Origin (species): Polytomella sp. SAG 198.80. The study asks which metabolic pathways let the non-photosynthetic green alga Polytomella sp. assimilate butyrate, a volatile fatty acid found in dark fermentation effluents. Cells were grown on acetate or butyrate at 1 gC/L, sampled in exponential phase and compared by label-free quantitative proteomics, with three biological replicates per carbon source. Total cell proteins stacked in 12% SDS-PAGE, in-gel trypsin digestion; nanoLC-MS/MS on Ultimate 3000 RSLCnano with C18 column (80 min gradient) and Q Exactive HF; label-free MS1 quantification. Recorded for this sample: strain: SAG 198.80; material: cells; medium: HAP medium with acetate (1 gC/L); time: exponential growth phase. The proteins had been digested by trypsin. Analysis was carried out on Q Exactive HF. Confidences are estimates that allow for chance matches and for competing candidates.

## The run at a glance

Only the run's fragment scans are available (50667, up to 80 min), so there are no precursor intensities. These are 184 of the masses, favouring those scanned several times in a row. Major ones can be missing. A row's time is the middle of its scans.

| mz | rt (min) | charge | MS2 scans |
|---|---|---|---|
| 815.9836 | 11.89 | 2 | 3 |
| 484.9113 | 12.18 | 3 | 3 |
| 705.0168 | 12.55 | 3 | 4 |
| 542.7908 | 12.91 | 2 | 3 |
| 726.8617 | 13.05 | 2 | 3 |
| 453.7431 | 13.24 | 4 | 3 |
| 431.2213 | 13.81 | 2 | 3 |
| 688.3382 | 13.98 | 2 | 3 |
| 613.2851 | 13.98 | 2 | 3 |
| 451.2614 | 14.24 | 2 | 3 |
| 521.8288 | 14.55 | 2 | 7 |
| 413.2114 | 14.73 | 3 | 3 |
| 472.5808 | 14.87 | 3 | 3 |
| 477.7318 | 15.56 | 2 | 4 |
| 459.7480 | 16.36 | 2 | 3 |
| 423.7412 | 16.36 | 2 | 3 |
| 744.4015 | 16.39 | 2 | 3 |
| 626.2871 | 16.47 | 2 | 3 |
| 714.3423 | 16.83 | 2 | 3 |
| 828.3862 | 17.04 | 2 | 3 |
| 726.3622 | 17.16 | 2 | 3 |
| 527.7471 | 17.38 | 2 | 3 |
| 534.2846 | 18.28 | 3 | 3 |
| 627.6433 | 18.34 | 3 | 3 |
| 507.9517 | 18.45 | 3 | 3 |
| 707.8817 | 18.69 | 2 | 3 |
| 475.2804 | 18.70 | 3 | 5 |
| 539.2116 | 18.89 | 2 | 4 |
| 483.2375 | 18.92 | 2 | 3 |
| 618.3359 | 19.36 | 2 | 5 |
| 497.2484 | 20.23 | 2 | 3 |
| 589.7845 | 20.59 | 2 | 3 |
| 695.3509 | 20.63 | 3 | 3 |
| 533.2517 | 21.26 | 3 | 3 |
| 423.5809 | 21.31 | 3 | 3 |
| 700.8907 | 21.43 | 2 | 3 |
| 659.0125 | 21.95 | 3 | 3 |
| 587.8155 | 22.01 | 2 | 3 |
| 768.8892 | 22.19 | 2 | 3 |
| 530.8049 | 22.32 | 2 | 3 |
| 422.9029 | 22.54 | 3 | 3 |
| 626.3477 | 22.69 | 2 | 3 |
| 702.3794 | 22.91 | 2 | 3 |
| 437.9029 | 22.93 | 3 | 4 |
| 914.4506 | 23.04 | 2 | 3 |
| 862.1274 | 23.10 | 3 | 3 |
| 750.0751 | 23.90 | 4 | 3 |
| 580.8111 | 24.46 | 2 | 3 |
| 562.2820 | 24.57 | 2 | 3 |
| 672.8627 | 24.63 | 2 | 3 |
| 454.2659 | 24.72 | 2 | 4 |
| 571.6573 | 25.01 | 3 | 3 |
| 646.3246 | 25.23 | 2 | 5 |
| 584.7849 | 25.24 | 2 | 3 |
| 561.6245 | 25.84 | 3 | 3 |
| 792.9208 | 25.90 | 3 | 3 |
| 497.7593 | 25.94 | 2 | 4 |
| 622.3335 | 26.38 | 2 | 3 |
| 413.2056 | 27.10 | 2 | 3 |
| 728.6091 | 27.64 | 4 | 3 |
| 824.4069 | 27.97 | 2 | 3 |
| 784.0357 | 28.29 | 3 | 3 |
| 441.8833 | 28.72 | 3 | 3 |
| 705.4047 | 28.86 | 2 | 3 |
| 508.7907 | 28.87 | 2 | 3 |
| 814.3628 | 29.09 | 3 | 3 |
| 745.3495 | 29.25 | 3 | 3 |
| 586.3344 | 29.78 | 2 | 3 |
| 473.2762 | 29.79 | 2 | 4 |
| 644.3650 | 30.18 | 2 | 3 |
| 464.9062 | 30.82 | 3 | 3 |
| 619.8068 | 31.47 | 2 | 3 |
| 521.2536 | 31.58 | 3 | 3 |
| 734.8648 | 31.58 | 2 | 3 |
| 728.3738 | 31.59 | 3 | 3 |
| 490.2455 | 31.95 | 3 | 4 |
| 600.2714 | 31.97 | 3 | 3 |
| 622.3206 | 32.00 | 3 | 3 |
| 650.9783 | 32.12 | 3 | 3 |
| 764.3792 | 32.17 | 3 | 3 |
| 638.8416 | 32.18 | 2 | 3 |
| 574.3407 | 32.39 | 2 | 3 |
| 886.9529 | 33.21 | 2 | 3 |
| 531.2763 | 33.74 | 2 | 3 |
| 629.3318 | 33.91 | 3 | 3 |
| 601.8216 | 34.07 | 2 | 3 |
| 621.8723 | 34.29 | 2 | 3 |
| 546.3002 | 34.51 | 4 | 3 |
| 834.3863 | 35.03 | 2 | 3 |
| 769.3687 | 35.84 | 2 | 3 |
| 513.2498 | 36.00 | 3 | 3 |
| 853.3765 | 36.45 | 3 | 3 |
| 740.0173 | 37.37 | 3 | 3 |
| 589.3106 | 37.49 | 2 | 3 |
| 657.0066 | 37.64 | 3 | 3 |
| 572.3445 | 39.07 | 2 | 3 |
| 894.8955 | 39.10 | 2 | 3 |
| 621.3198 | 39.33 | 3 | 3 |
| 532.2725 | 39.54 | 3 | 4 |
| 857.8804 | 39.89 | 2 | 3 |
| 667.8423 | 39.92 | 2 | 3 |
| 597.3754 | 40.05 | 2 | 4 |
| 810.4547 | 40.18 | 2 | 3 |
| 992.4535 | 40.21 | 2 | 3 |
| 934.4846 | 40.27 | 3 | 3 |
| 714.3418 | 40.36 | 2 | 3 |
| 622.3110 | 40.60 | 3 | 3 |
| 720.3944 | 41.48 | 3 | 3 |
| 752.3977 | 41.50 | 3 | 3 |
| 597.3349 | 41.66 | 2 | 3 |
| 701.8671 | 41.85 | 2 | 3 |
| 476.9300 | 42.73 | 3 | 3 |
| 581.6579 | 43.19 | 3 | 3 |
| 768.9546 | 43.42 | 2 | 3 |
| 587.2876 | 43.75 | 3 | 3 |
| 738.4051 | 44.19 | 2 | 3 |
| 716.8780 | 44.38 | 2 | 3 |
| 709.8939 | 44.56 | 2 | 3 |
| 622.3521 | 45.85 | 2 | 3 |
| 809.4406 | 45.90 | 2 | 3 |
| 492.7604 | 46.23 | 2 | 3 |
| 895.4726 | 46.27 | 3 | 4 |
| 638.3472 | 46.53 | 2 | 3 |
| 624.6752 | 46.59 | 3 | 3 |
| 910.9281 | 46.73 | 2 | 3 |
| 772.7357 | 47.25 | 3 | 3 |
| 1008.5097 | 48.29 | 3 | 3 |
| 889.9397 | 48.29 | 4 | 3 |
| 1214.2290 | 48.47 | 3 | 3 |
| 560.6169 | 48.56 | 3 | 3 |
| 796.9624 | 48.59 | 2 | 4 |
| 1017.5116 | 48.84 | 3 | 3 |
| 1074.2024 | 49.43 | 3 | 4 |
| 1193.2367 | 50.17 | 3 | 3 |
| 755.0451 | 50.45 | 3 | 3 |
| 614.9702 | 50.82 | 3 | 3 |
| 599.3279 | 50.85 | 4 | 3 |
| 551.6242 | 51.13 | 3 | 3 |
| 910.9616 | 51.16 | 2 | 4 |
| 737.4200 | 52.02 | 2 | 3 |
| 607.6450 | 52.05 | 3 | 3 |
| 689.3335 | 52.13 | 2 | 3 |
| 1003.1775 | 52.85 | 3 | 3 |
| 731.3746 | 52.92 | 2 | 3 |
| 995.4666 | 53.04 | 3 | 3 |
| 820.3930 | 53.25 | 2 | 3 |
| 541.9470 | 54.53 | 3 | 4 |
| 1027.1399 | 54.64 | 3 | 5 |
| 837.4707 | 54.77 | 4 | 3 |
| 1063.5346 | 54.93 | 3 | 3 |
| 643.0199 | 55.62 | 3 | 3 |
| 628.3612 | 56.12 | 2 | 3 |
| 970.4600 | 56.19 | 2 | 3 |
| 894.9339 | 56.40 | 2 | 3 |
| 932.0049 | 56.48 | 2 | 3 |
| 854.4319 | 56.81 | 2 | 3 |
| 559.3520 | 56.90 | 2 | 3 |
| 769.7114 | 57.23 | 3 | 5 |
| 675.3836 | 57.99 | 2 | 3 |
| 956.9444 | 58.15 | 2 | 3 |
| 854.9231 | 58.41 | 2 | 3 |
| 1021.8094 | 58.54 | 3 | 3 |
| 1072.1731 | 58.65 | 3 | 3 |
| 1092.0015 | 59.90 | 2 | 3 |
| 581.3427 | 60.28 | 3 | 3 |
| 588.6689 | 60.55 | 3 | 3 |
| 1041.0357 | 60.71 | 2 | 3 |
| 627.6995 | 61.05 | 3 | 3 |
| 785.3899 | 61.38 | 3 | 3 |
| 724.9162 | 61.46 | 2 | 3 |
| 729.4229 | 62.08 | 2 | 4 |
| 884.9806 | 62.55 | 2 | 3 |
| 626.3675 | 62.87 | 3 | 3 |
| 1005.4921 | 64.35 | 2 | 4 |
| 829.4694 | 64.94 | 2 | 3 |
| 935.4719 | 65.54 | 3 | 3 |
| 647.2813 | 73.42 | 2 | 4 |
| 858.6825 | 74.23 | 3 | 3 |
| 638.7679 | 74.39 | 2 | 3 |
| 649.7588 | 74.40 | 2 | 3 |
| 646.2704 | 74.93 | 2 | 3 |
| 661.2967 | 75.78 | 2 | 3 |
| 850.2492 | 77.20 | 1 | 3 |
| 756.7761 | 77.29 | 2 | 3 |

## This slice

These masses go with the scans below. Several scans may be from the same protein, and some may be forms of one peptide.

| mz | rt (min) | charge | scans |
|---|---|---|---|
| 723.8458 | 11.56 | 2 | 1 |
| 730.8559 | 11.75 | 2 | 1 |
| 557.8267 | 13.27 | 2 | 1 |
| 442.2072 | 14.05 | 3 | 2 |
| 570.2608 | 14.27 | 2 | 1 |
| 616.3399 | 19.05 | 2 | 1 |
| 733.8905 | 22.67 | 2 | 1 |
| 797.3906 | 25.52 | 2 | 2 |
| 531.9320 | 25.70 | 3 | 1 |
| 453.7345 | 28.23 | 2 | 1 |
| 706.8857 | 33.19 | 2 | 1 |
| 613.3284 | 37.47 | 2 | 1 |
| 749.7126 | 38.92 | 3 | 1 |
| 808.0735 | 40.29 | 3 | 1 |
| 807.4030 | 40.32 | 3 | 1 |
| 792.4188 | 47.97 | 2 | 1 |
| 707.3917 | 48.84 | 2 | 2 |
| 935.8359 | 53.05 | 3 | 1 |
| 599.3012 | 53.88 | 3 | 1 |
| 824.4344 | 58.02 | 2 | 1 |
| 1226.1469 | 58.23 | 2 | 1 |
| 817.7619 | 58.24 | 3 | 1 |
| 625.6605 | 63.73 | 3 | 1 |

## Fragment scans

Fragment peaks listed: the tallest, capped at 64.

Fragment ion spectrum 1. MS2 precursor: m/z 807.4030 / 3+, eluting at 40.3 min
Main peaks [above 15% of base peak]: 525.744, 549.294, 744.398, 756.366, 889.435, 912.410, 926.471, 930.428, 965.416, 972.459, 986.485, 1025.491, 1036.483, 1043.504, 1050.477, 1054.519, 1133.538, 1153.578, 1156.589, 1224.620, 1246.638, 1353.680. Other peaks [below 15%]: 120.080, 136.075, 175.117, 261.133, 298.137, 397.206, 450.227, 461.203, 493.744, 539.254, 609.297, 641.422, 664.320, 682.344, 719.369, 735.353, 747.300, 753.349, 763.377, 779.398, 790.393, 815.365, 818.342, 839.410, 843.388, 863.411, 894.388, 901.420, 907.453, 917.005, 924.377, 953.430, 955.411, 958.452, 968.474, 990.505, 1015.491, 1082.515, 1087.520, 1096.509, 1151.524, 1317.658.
Annotation:
175.117 y1
450.227 y4
549.294 y5
664.320 y6
735.353 y7
953.430 y9
1050.477 y10
525.744 y10++
1151.524 y11
609.297 b6
756.366 b7
843.388 b8
930.428 b9
1043.504 b10
1156.589 b11
889.435 y9-CH4SO
986.485 y10-CH4SO
493.744 y10-CH4SO++
912.410 b9-H2O
1025.491 b10-H2O
120.080 imm(F)
Candidate peptides:
#1 ALTDAHFSSLLITPM[+15.9949]AADVSTSR [near certain]
Likely also present: YPEAVQFYQEALR (2+), giving b4 461.203, y6 779.398, y7 926.471, y8 1054.519, y10 1224.620

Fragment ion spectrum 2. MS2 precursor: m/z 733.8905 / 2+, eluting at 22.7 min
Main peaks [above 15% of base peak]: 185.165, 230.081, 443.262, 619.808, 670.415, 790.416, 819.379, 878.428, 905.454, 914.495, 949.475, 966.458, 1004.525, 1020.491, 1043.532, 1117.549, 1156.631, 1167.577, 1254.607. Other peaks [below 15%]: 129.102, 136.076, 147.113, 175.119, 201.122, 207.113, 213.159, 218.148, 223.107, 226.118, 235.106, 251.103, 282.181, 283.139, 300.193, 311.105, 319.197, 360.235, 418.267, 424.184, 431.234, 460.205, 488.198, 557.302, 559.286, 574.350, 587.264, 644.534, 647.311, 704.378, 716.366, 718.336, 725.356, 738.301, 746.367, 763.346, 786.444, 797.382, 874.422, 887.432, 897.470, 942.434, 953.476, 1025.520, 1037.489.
Annotation:
147.113 y1
218.148 y2
319.197 y3
418.267 y4
574.350 y6
790.416 y8
905.454 y9
1004.525 y10
1167.577 y11
1254.607 y12
213.159 b2
300.193 b3
129.102 y1-H2O
201.122 y2-NH3
887.432 y9-H2O
282.181 b3-H2O
746.367 b7-H2O
185.165 a2
136.076 imm(Y)
Candidate peptides:
#1 VLSYVDSEGVVTAK [near certain]

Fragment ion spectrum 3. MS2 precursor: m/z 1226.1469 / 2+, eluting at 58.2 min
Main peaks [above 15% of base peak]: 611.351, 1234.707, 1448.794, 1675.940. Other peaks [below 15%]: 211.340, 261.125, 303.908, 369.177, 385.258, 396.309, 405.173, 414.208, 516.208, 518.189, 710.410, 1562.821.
Annotation:
385.258 y3
611.351 y5
710.410 y6
1234.707 y11
1448.794 y13
1675.940 y15
369.177 b4-H2O
516.208 b5-H2O
261.125 int LM[+15.9949]
Candidate peptides:
#1 ESGLM[+15.9949]LELNDVPVQSLVPEPLR [very likely]

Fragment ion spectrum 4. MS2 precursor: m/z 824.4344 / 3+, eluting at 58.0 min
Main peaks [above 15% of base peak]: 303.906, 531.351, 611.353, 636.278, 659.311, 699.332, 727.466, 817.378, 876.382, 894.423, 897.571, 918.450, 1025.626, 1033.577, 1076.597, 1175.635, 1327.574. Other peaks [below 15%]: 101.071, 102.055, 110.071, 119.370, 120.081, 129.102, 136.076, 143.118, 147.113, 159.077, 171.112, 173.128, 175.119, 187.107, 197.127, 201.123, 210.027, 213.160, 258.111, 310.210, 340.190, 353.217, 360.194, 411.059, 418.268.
Annotation:
147.113 y1
418.268 y4
531.351 y5
727.466 y7
897.571 y9
1025.626 y11
894.423 b7
129.102 y1-H2O
201.123 y4-NH3++
102.055 a1
159.077 a2
310.210 int LPV
110.071 imm(H)
120.081 imm(F)
136.076 imm(Y)
Candidate peptides:
#1 EGYIHFFYEGTVGAGLPVLGTLK selected as M+3 [very likely]

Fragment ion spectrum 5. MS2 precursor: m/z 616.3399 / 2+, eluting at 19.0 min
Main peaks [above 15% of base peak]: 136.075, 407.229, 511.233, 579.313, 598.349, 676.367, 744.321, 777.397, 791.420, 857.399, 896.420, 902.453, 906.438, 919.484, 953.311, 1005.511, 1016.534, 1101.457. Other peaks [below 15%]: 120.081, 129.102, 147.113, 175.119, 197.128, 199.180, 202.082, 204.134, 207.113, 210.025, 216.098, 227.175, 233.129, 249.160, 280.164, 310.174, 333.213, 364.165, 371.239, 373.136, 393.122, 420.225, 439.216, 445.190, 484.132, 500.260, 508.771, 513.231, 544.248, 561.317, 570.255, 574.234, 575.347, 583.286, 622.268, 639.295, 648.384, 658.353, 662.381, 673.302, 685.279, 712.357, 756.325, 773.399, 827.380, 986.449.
Annotation:
147.113 y1
333.213 y3
777.397 y7
906.438 y8
1005.511 y9
227.175 b2
129.102 y1-H2O
199.180 a2
Candidate peptides:
#1 LLVESEEVVSK [very likely]
Likely also present: LTPQESSSLLR (2+), giving y1 175.119, y5 575.347, y6 662.381, y7 791.420, y8 919.484, y9 1016.534

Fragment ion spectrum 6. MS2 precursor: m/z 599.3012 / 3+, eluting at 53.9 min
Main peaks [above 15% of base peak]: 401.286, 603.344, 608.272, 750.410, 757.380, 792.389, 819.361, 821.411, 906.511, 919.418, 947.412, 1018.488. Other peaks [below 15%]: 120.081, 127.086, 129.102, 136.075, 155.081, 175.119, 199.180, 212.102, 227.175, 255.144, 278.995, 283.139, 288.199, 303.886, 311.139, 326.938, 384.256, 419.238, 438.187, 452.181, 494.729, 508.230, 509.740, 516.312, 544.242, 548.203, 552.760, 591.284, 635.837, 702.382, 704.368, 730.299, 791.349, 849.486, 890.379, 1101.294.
Annotation:
175.119 y1
288.199 y2
401.286 y3
516.312 y4
603.344 y5
750.410 y6
849.486 y7
757.380 y15++
821.411 y17++
155.081 b2
212.102 b3
283.139 b4
548.203 b7
819.361 b10
947.412 b12
384.256 y3-NH3
127.086 a2
255.144 a4
919.418 a12
199.180 int LL-CO
227.175 int LL
120.081 imm(F)
Candidate peptides:
#1 GPGAGADVTAAGVFSDLLR, carrying a sodium ion in place of a proton (+21.982 Da) at an undetermined site [very likely]

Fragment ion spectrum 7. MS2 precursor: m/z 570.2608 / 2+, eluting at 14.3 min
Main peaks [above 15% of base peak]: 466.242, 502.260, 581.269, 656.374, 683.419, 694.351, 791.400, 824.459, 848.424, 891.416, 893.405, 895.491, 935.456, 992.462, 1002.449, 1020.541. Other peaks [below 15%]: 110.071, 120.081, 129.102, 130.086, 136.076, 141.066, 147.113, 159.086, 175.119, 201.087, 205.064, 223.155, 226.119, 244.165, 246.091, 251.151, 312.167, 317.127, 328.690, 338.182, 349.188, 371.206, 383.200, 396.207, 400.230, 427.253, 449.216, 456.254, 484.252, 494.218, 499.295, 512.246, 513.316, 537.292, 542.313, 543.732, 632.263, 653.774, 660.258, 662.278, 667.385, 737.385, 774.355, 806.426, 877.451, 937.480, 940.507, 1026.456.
Annotation:
175.119 y1
338.182 y2
466.242 y3
581.269 y4
694.351 y5
791.400 y6
396.207 y6++
848.424 y7
935.456 y8
205.064 b2
449.216 y3-NH3
141.066 b2-CH4SO
136.076 imm(Y)
Candidate peptides:
#1 M[+15.9949]GSGPLDQYR [near certain]

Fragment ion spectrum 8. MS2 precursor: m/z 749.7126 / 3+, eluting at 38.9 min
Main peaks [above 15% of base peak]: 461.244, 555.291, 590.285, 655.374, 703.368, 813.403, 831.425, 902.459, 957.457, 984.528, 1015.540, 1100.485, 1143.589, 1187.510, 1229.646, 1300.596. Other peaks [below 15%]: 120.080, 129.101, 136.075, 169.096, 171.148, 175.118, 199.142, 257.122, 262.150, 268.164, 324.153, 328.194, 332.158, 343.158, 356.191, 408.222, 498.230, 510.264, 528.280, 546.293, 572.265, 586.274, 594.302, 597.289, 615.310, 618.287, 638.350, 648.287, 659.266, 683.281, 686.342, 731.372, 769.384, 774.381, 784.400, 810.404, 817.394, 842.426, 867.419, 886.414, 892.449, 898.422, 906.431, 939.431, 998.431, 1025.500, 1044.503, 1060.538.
Annotation:
175.118 y1
262.150 y2
461.244 y4
590.285 y5
703.368 y6
831.425 y7
902.459 y8
1015.540 y9
1143.589 y10
257.122 b4
356.191 b5
528.280 b7
615.310 b8
886.414 b11
957.457 b12
572.265 y5-H2O
686.342 y6-NH3
813.403 y7-H2O
510.264 b7-H2O
597.289 b8-H2O
328.194 a5
343.158 int ASPS
618.287 int PSSAFQ
120.080 imm(F)
Candidate peptides:
#1 GAGAVTASPSSAFQLAQLEAQSR [near certain]
Likely also present: VVLSSDEDVFGGFK (2+), giving b2 199.142, y4 408.222, y5 555.291, y7 769.384, y8 898.422, y10 1100.485, y11 1187.510, y12 1300.596

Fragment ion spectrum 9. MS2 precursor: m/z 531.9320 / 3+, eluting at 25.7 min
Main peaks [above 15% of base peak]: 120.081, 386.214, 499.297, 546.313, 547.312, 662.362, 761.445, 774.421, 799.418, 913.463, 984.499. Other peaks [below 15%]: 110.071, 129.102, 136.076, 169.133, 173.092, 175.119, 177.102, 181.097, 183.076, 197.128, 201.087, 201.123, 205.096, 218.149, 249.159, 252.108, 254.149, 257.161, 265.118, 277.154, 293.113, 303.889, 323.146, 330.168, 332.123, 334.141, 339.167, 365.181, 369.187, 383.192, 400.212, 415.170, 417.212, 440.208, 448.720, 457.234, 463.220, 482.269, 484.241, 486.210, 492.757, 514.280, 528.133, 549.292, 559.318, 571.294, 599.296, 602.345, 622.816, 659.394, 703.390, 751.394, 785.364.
Annotation:
175.119 y1
386.214 y3
499.297 y4
662.362 y5
799.418 y6
400.212 y6++
913.463 y7
457.234 y7++
984.499 y8
492.757 y8++
549.292 y9++
205.096 b2
334.141 b3
369.187 y3-NH3
482.269 y4-NH3
448.720 y7-NH3++
484.241 y8-NH3++
177.102 a2
249.159 int YL-CO
252.108 int NH
265.118 int EY-CO
277.154 int YL
293.113 int EY
323.146 int ANH
415.170 int NHY
463.220 int GEYL
486.210 int ANHY
110.071 imm(H)
120.081 imm(F)
136.076 imm(Y)
Candidate peptides:
#1 FGEYLANHYIPNR [near certain]

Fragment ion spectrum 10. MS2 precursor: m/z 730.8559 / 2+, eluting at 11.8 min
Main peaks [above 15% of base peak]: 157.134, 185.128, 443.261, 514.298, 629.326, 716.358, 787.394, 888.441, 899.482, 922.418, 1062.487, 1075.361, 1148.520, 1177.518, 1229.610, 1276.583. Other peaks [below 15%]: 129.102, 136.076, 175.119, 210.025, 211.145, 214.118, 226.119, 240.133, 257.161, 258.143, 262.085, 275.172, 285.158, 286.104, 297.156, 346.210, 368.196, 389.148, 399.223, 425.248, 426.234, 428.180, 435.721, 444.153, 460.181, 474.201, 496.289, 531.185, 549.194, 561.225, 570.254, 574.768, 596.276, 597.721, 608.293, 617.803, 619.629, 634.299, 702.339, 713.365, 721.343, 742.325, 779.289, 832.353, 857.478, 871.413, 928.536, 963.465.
Annotation:
275.172 y2
346.210 y3
443.261 y4
514.298 y5
629.326 y6
716.358 y7
787.394 y8
888.441 y9
1062.487 y10
1177.518 y11
1276.583 y12
185.128 b2
399.223 b4
129.102 y1-H2O
257.161 y2-H2O
258.143 y2-NH3
425.248 y4-H2O
426.234 y4-NH3
871.413 y9-NH3
435.721 y9-H2O++
157.134 a2
240.133 int APA
297.156 int PAQ
368.196 int APAQ
389.148 int VDC[+71.0371]
Candidate peptides:
#1 AIVDC[+71.0371]TASDAPAQK [very likely]

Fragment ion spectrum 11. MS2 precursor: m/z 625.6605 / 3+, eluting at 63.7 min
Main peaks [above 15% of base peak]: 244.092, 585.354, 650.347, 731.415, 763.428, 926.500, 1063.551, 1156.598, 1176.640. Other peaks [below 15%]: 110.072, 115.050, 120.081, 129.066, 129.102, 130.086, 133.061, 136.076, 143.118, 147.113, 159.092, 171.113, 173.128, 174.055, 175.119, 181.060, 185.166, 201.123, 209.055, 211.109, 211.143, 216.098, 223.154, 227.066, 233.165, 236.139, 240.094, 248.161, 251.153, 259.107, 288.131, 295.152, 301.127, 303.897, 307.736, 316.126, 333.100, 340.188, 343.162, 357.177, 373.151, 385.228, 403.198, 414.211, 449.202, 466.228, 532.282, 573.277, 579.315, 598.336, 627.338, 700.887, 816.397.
Annotation:
147.113 y1
248.161 y2
466.228 y3
579.315 y4
650.347 y5
763.428 y6
926.500 y7
1063.551 y8
532.282 y8++
1176.640 y9
244.092 b2
343.162 b3
129.102 y1-H2O
130.086 y1-NH3
449.202 y3-NH3
700.887 y11-NH3++
227.066 b2-NH3
216.098 a2
223.154 int LH-CO
251.153 int LH
301.127 int HY
357.177 int DQL
403.198 int ALW[+31.9898]
414.211 int LHY
110.072 imm(H)
136.076 imm(Y)
159.092 imm(W)
Candidate peptides:
#1 DQVDQLLHYLALW[+31.9898]TK [very likely]

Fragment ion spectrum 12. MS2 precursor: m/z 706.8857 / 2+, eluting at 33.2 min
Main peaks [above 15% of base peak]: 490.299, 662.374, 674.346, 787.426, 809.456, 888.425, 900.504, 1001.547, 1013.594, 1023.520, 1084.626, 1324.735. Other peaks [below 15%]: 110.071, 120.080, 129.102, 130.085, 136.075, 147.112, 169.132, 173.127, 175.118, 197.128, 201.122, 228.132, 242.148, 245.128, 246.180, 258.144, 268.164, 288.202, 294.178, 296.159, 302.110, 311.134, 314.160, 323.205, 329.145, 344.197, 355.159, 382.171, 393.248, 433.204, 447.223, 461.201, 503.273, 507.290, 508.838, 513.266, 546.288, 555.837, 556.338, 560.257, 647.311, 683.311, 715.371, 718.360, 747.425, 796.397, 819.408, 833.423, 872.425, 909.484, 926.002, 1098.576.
Annotation:
175.118 y1
288.202 y2
546.288 y4
674.346 y5
787.426 y6
900.504 y7
1013.594 y8
1084.626 y9
329.145 b3
513.266 b5
311.134 b3-H2O
382.171 b4-H2O
242.148 int LQ
Candidate peptides:
#1 EAQALILQEELR [near certain]

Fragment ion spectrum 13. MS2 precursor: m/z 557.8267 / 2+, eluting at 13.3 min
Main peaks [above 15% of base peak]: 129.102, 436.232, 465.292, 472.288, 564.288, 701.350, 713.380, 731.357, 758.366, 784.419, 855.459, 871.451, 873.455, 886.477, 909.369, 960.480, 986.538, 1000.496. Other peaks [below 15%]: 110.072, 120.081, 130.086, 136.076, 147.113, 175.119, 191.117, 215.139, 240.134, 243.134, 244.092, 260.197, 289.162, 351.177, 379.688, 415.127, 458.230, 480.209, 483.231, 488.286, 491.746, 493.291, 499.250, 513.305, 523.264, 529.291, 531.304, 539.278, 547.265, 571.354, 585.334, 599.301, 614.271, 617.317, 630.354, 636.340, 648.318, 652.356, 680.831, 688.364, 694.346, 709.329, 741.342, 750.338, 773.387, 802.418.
Annotation:
147.113 y1
260.197 y2
531.304 y5
873.455 y8
986.538 y9
713.380 b6
784.419 b7
855.459 b8
129.102 y1-H2O
130.086 y1-NH3
513.305 y5-H2O
Candidate peptides:
#1 KLDQVEAAIK [near certain]

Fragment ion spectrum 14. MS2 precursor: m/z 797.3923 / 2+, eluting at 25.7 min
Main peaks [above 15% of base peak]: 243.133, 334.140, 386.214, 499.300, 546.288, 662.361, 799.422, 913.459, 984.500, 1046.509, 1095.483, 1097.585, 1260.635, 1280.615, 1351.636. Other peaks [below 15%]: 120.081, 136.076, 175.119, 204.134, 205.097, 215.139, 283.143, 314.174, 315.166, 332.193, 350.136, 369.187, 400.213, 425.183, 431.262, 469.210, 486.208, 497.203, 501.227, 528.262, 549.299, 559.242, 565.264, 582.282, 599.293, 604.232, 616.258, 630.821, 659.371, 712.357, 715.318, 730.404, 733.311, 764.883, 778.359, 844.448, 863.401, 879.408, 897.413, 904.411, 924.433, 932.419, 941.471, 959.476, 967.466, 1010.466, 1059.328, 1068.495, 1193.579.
Same neutral mass as scan 9, in a different charge state and at about the same time. The peaks in common include scan 9's y3, y4, y5, y6, y6++, y7, y8 and y9++.
Annotation:
175.119 y1
386.214 y3
499.300 y4
662.361 y5
799.422 y6
400.213 y6++
913.459 y7
984.500 y8
1097.585 y9
549.299 y9++
1260.635 y10
630.821 y10++
205.097 b2
334.140 b3
497.203 b4
932.419 b8
1095.483 b9
369.187 y3-NH3
967.466 y8-NH3
469.210 a4
350.136 int GEY
486.208 int ANHY
120.081 imm(F)
136.076 imm(Y)
Candidate peptides:
#1 FGEYLANHYIPNR [near certain]

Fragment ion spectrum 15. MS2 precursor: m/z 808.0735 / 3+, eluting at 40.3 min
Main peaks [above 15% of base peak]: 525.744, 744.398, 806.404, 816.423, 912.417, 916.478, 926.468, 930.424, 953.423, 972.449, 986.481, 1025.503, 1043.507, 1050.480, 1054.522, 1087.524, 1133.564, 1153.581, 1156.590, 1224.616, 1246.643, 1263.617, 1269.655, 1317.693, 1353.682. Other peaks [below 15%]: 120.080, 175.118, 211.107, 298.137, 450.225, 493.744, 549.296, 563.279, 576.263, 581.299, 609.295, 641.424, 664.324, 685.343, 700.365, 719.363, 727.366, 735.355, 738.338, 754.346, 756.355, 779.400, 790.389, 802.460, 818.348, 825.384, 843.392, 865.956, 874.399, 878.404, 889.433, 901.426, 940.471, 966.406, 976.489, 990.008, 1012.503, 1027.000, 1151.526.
Annotation:
175.118 y1
450.225 y4
549.296 y5
664.324 y6
735.355 y7
806.404 y8
953.423 y9
1050.480 y10
525.744 y10++
1151.526 y11
576.263 y11++
609.295 b6
756.355 b7
843.392 b8
930.424 b9
1043.507 b10
1156.590 b11
1269.655 b12
889.433 y9-CH4SO
986.481 y10-CH4SO
493.744 y10-CH4SO++
1087.524 y11-CH4SO
825.384 b8-H2O
912.417 b9-H2O
1025.503 b10-H2O
581.299 a6
120.080 imm(F)
Candidate peptides:
#1 ALTDAHFSSLLITPM[+15.9949]AADVSTSR selected as M+2 [near certain]

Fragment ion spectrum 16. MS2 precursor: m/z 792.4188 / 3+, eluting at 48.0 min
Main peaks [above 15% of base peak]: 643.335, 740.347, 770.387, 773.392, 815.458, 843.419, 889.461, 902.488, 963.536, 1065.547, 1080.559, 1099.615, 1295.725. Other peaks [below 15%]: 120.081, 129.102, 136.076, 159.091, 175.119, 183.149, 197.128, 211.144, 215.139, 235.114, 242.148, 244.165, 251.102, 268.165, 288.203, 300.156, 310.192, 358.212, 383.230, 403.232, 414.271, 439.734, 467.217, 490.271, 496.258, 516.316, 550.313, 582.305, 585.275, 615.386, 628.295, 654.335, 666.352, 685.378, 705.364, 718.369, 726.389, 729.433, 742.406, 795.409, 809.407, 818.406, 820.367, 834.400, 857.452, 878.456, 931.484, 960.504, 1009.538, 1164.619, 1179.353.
Annotation:
175.119 y1
288.203 y2
403.232 y3
516.316 y4
615.386 y5
815.458 y7
902.488 y8
1065.547 y9
383.230 b4
1009.538 b10
268.165 b3-H2O
582.305 b12-H2O++
300.156 int AEV
136.076 imm(Y)
Candidate peptides:
#1 ATLPYAHIAAATQYSAEVLDLR selected as M+1 [very likely]

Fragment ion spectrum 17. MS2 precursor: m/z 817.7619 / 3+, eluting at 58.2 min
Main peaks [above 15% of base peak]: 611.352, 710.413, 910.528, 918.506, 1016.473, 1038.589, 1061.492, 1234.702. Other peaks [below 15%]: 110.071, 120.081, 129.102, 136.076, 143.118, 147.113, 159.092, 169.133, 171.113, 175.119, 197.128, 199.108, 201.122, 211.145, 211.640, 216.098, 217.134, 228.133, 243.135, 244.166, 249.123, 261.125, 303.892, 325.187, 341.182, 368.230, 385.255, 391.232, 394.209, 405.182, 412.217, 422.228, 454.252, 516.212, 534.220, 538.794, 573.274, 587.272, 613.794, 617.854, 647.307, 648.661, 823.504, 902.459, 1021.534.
The same neutral mass as scan 3, at another charge and at about the same time. Recurring here: that scan's y3, y5, y6 and y11.
Annotation:
175.119 y1
385.255 y3
611.352 y5
710.413 y6
823.504 y7
910.528 y8
1038.589 y9
1234.702 y11
617.854 y11++
534.220 b5
647.307 b6
368.230 y3-NH3
516.212 b5-H2O
143.118 int GL-CO
169.133 int VP-CO
171.113 int GL
197.128 int VP
201.122 int SL
211.145 int PL
216.098 int QS
228.133 int LN
243.135 int LE
261.125 int LM[+15.9949]
325.187 int PVQ
405.182 int SGLM[+15.9949]
412.217 int PVQS
Candidate peptides:
#1 ESGLM[+15.9949]LELNDVPVQSLVPEPLR [very likely]

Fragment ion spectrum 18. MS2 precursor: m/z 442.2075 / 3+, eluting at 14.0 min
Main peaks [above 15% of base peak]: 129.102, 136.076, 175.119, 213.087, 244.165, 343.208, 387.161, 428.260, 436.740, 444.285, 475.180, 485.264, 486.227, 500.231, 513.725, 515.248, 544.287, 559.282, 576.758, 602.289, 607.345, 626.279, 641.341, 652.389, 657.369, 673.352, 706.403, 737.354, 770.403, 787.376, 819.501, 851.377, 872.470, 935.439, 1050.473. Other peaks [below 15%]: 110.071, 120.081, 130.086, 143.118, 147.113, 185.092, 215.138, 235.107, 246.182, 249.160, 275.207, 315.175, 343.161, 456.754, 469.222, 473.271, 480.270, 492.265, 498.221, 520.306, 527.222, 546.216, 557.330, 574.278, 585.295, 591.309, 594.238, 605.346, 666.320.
Annotation:
147.113 y1
275.207 y2
666.320 y5
737.354 y6
500.231 y8++
129.102 y1-H2O
130.086 y1-NH3
673.352 y6-CH4SO
1050.473 y9-CH4SO
120.081 imm(F)
Candidate peptides:
#1 IPDFDAEM[+15.9949]DKK [very likely]

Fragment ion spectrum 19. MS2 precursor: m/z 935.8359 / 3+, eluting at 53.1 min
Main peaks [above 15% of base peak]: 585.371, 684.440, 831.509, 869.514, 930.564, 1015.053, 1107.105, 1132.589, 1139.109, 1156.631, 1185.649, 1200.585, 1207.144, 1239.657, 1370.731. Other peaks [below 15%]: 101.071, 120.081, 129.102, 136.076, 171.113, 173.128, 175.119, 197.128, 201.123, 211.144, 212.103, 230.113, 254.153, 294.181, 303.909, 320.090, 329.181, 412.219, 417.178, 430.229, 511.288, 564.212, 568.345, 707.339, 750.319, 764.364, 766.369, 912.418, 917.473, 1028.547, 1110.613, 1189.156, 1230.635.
Annotation:
175.119 y1
585.371 y5
684.440 y6
831.509 y7
1139.109 y21++
201.123 b2
329.181 b3
430.229 b4
869.514 b8
1110.613 b11
568.345 y5-NH3
1107.105 y21-CH4SO++
412.219 b4-H2O
511.288 b5-H2O
173.128 a2
171.113 int VA
197.128 int VP
212.103 int QT-H2O
230.113 int QT
320.090 int GDM[+15.9949]
101.071 imm(Q)
120.081 imm(F)
Candidate peptides:
#1 SLQTVALRPSGIFGEGDM[+15.9949]VFVPTLVR [very likely]

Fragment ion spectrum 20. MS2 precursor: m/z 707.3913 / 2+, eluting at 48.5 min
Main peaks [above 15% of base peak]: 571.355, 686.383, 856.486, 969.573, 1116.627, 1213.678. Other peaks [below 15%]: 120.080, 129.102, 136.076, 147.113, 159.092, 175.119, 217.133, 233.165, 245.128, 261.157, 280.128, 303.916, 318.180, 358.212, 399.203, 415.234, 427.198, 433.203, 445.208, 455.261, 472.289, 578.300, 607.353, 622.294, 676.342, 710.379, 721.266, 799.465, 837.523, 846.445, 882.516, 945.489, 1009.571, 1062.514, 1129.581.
Annotation:
175.119 y1
472.289 y4
571.355 y5
686.383 y6
799.465 y7
856.486 y8
969.573 y9
1116.627 y10
1213.678 y11
607.353 y11++
445.208 b4
358.212 y3-NH3
455.261 y4-NH3
280.128 b3-H2O
427.198 b4-H2O
710.379 b7-H2O
217.133 int PF-CO
233.165 int FL-CO
245.128 int PF
261.157 int FL
318.180 int FLG
415.234 int PFLG
120.080 imm(F)
Candidate peptides:
#1 EAPFLGLDVPSIR [near certain]

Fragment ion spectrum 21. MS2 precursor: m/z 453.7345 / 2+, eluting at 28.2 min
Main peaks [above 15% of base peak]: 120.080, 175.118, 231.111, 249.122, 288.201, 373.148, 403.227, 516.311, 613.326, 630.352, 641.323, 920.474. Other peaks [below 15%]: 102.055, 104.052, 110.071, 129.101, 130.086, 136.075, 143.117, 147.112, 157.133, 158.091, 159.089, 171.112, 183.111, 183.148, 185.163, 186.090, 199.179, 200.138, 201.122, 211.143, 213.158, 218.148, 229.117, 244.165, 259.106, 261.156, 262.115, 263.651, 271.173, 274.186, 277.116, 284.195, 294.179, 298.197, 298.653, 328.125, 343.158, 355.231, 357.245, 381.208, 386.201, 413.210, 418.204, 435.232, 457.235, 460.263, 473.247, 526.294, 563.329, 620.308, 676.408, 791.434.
Annotation:
175.118 y1
288.201 y2
403.227 y3
516.311 y4
630.352 y5
277.116 b2
158.091 y1-NH3
271.173 y2-NH3
386.201 y3-NH3
613.326 y5-NH3
259.106 b2-H2O
373.148 b3-H2O
102.055 a1
249.122 a2
201.122 int ID-CO
229.117 int ID
262.115 int FN
343.158 int NID
120.080 imm(F)
Candidate peptides:
#1 EFNIDLR [very likely]
Likely also present: MPIVEDLKYPR (3+), giving y3 435.232, y4 563.329, y5 676.408, y6 791.434, y7 920.474

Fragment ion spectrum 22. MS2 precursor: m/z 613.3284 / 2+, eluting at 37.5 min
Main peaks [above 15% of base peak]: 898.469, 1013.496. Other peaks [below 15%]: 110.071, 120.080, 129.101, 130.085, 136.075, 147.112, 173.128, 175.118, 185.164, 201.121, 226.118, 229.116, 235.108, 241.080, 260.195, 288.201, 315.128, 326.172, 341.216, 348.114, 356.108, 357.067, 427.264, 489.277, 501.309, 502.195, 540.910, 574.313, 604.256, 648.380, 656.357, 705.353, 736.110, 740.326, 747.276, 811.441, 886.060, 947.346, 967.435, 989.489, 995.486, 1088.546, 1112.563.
Annotation:
175.118 y1
501.309 y4
648.380 y5
811.441 y6
898.469 y7
1013.496 y8
1112.563 y9
995.486 y8-H2O
185.164 a2
120.080 imm(F)
136.075 imm(Y)
Candidate peptides:
#1 LVDSYFNIVR [near certain]

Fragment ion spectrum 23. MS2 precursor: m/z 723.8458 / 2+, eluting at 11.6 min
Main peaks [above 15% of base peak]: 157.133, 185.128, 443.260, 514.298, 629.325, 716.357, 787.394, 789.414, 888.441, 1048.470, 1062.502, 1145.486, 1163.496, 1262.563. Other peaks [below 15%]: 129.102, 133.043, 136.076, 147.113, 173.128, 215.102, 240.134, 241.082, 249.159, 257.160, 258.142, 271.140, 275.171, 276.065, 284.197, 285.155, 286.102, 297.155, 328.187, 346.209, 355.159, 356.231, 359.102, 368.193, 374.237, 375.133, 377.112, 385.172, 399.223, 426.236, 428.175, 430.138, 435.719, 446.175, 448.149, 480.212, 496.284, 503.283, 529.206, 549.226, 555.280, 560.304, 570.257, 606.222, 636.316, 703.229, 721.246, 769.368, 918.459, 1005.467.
Relative to scan 10, this peptide measures about 14.02 Da lighter. Recurring here: scan 10's y2, y3, y4, y5, y6, y7, y8 and y9. Shifted by that mass: scan 10's y10 to 1048.470, y11 to 1163.496, y12 to 1262.563.
Annotation:
147.113 y1
275.171 y2
346.209 y3
443.260 y4
514.298 y5
629.325 y6
716.357 y7
787.394 y8
888.441 y9
1048.470 y10
1163.496 y11
1262.563 y12
185.128 b2
284.197 b3
399.223 b4
129.102 y1-H2O
257.160 y2-H2O
258.142 y2-NH3
426.236 y4-NH3
435.719 y9-H2O++
1145.486 y11-H2O
157.133 a2
215.102 int VD
240.134 int APA
276.065 int DC[+57.0215]
297.155 int PAQ
328.187 int IVD
355.159 int DAPA
359.102 int DC[+57.0215]T-H2O
368.193 int APAQ
375.133 int VDC[+57.0215]
377.112 int DC[+57.0215]T
448.149 int DC[+57.0215]TA
133.043 imm(C(cam))
Candidate peptides:
#1 AIVDC[+57.0215]TASDAPAQK [near certain]

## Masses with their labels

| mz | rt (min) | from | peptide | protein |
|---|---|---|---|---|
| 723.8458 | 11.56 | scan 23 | AIVDC[+57.0215]TASDAPAQK | ACT domain-containing protein (A0A7S0V0Y4) |
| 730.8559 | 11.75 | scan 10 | AIVDC[+71.0371]TASDAPAQK | ACT domain-containing protein (A0A7S0V0Y4) |
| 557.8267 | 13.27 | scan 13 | KLDQVEAAIK | 3-beta hydroxysteroid dehydrogenase/isomerase domain-containing protein (A0A7S0VJY4) |
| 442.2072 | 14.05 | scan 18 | IPDFDAEM[+15.9949]DKK | ACT domain-containing protein (A0A7S0V0Y4) |
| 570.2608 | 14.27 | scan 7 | M[+15.9949]GSGPLDQYR | ACT domain-containing protein (A0A7S0V0Y4) |
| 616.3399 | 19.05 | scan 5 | LLVESEEVVSK | GED domain-containing protein (A0A7S0V404) |
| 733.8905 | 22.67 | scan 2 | VLSYVDSEGVVTAK | ATP-dependent RNA helicase Ski2/MTR4 C-terminal domain-containing protein (A0A7S0YKV1) |
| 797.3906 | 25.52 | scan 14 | FGEYLANHYIPNR | ACT domain-containing protein (A0A7S0V0Y4) |
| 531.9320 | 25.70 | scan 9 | FGEYLANHYIPNR | ACT domain-containing protein (A0A7S0V0Y4) |
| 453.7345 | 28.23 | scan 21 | EFNIDLR | ACT domain-containing protein (A0A7S0V0Y4) |
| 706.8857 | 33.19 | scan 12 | EAQALILQEELR | ATP-dependent RNA helicase Ski2/MTR4 C-terminal domain-containing protein (A0A7S0YKV1) |
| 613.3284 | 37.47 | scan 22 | LVDSYFNIVR | GED domain-containing protein (A0A7S0V404) |
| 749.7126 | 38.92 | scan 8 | GAGAVTASPSSAFQLAQLEAQSR | Uncharacterized protein (A0A7S0V278) |
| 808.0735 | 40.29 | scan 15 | ALTDAHFSSLLITPM[+15.9949]AADVSTSR selected as M+2 | Uncharacterized protein (A0A7S0V278) |
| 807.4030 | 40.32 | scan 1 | ALTDAHFSSLLITPM[+15.9949]AADVSTSR | Uncharacterized protein (A0A7S0V278) |
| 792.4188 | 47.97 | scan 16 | ATLPYAHIAAATQYSAEVLDLR selected as M+1 | Uncharacterized protein (A0A7S0V278) |
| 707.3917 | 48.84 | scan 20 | EAPFLGLDVPSIR | Protein kinase domain-containing protein (A0A7S0VEY4) |
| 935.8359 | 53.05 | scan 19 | SLQTVALRPSGIFGEGDM[+15.9949]VFVPTLVR | 3-beta hydroxysteroid dehydrogenase/isomerase domain-containing protein (A0A7S0VJY4) |
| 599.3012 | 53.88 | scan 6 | GPGAGADVTAAGVFSDLLR with a sodium ion in place of a proton (+21.982 Da) (unlocalised) | ACT domain-containing protein (A0A7S0V0Y4) |
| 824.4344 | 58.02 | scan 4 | EGYIHFFYEGTVGAGLPVLGTLK selected as M+3 | ACT domain-containing protein (A0A7S0V0Y4) |
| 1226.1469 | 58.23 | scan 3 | ESGLM[+15.9949]LELNDVPVQSLVPEPLR | ACT domain-containing protein (A0A7S0V0Y4) |
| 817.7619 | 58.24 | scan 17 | ESGLM[+15.9949]LELNDVPVQSLVPEPLR | ACT domain-containing protein (A0A7S0V0Y4) |
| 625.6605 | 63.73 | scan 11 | DQVDQLLHYLALW[+31.9898]TK | Uncharacterized protein (A0A7S0V278) |

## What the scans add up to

- Scans 1, 8, 11, 15 and 16: 4 peptides of Uncharacterized protein (PPAR00522_LOCUS13500, A0A7S0V278, Polytomella parva). These scans cover residues 8-30, 76-90, 123-145 and 186-207 of its 232 residues.
- Scans 2 and 12: 2 peptides of ATP-dependent RNA helicase Ski2/MTR4 C-terminal domain-containing protein (PPAR00522_LOCUS15418, A0A7S0YKV1, Polytomella parva). These scans cover residues 85-96 and 104-117 of its 294 residues.
- Scans 3, 4, 6, 7, 9, 10, 14, 17, 18, 21 and 23: 8 peptides of ACT domain-containing protein (PPAR00522_LOCUS12570, A0A7S0V0Y4, Polytomella parva). These scans cover residues 593-599, 637-663, 681-690, 698-720, 789-810, 822-832 and 895-913 of its 922 residues.
- Scans 5 and 22: 2 peptides of GED domain-containing protein (PPAR00522_LOCUS9853, A0A7S0V404, Polytomella parva). These scans cover residues 315-324 and 364-374 of its 409 residues.
- Scans 13 and 19: 2 peptides of 3-beta hydroxysteroid dehydrogenase/isomerase domain-containing protein (PPAR00522_LOCUS17047, A0A7S0VJY4, Polytomella parva). These scans cover residues 56-65 and 162-187 of its 362 residues.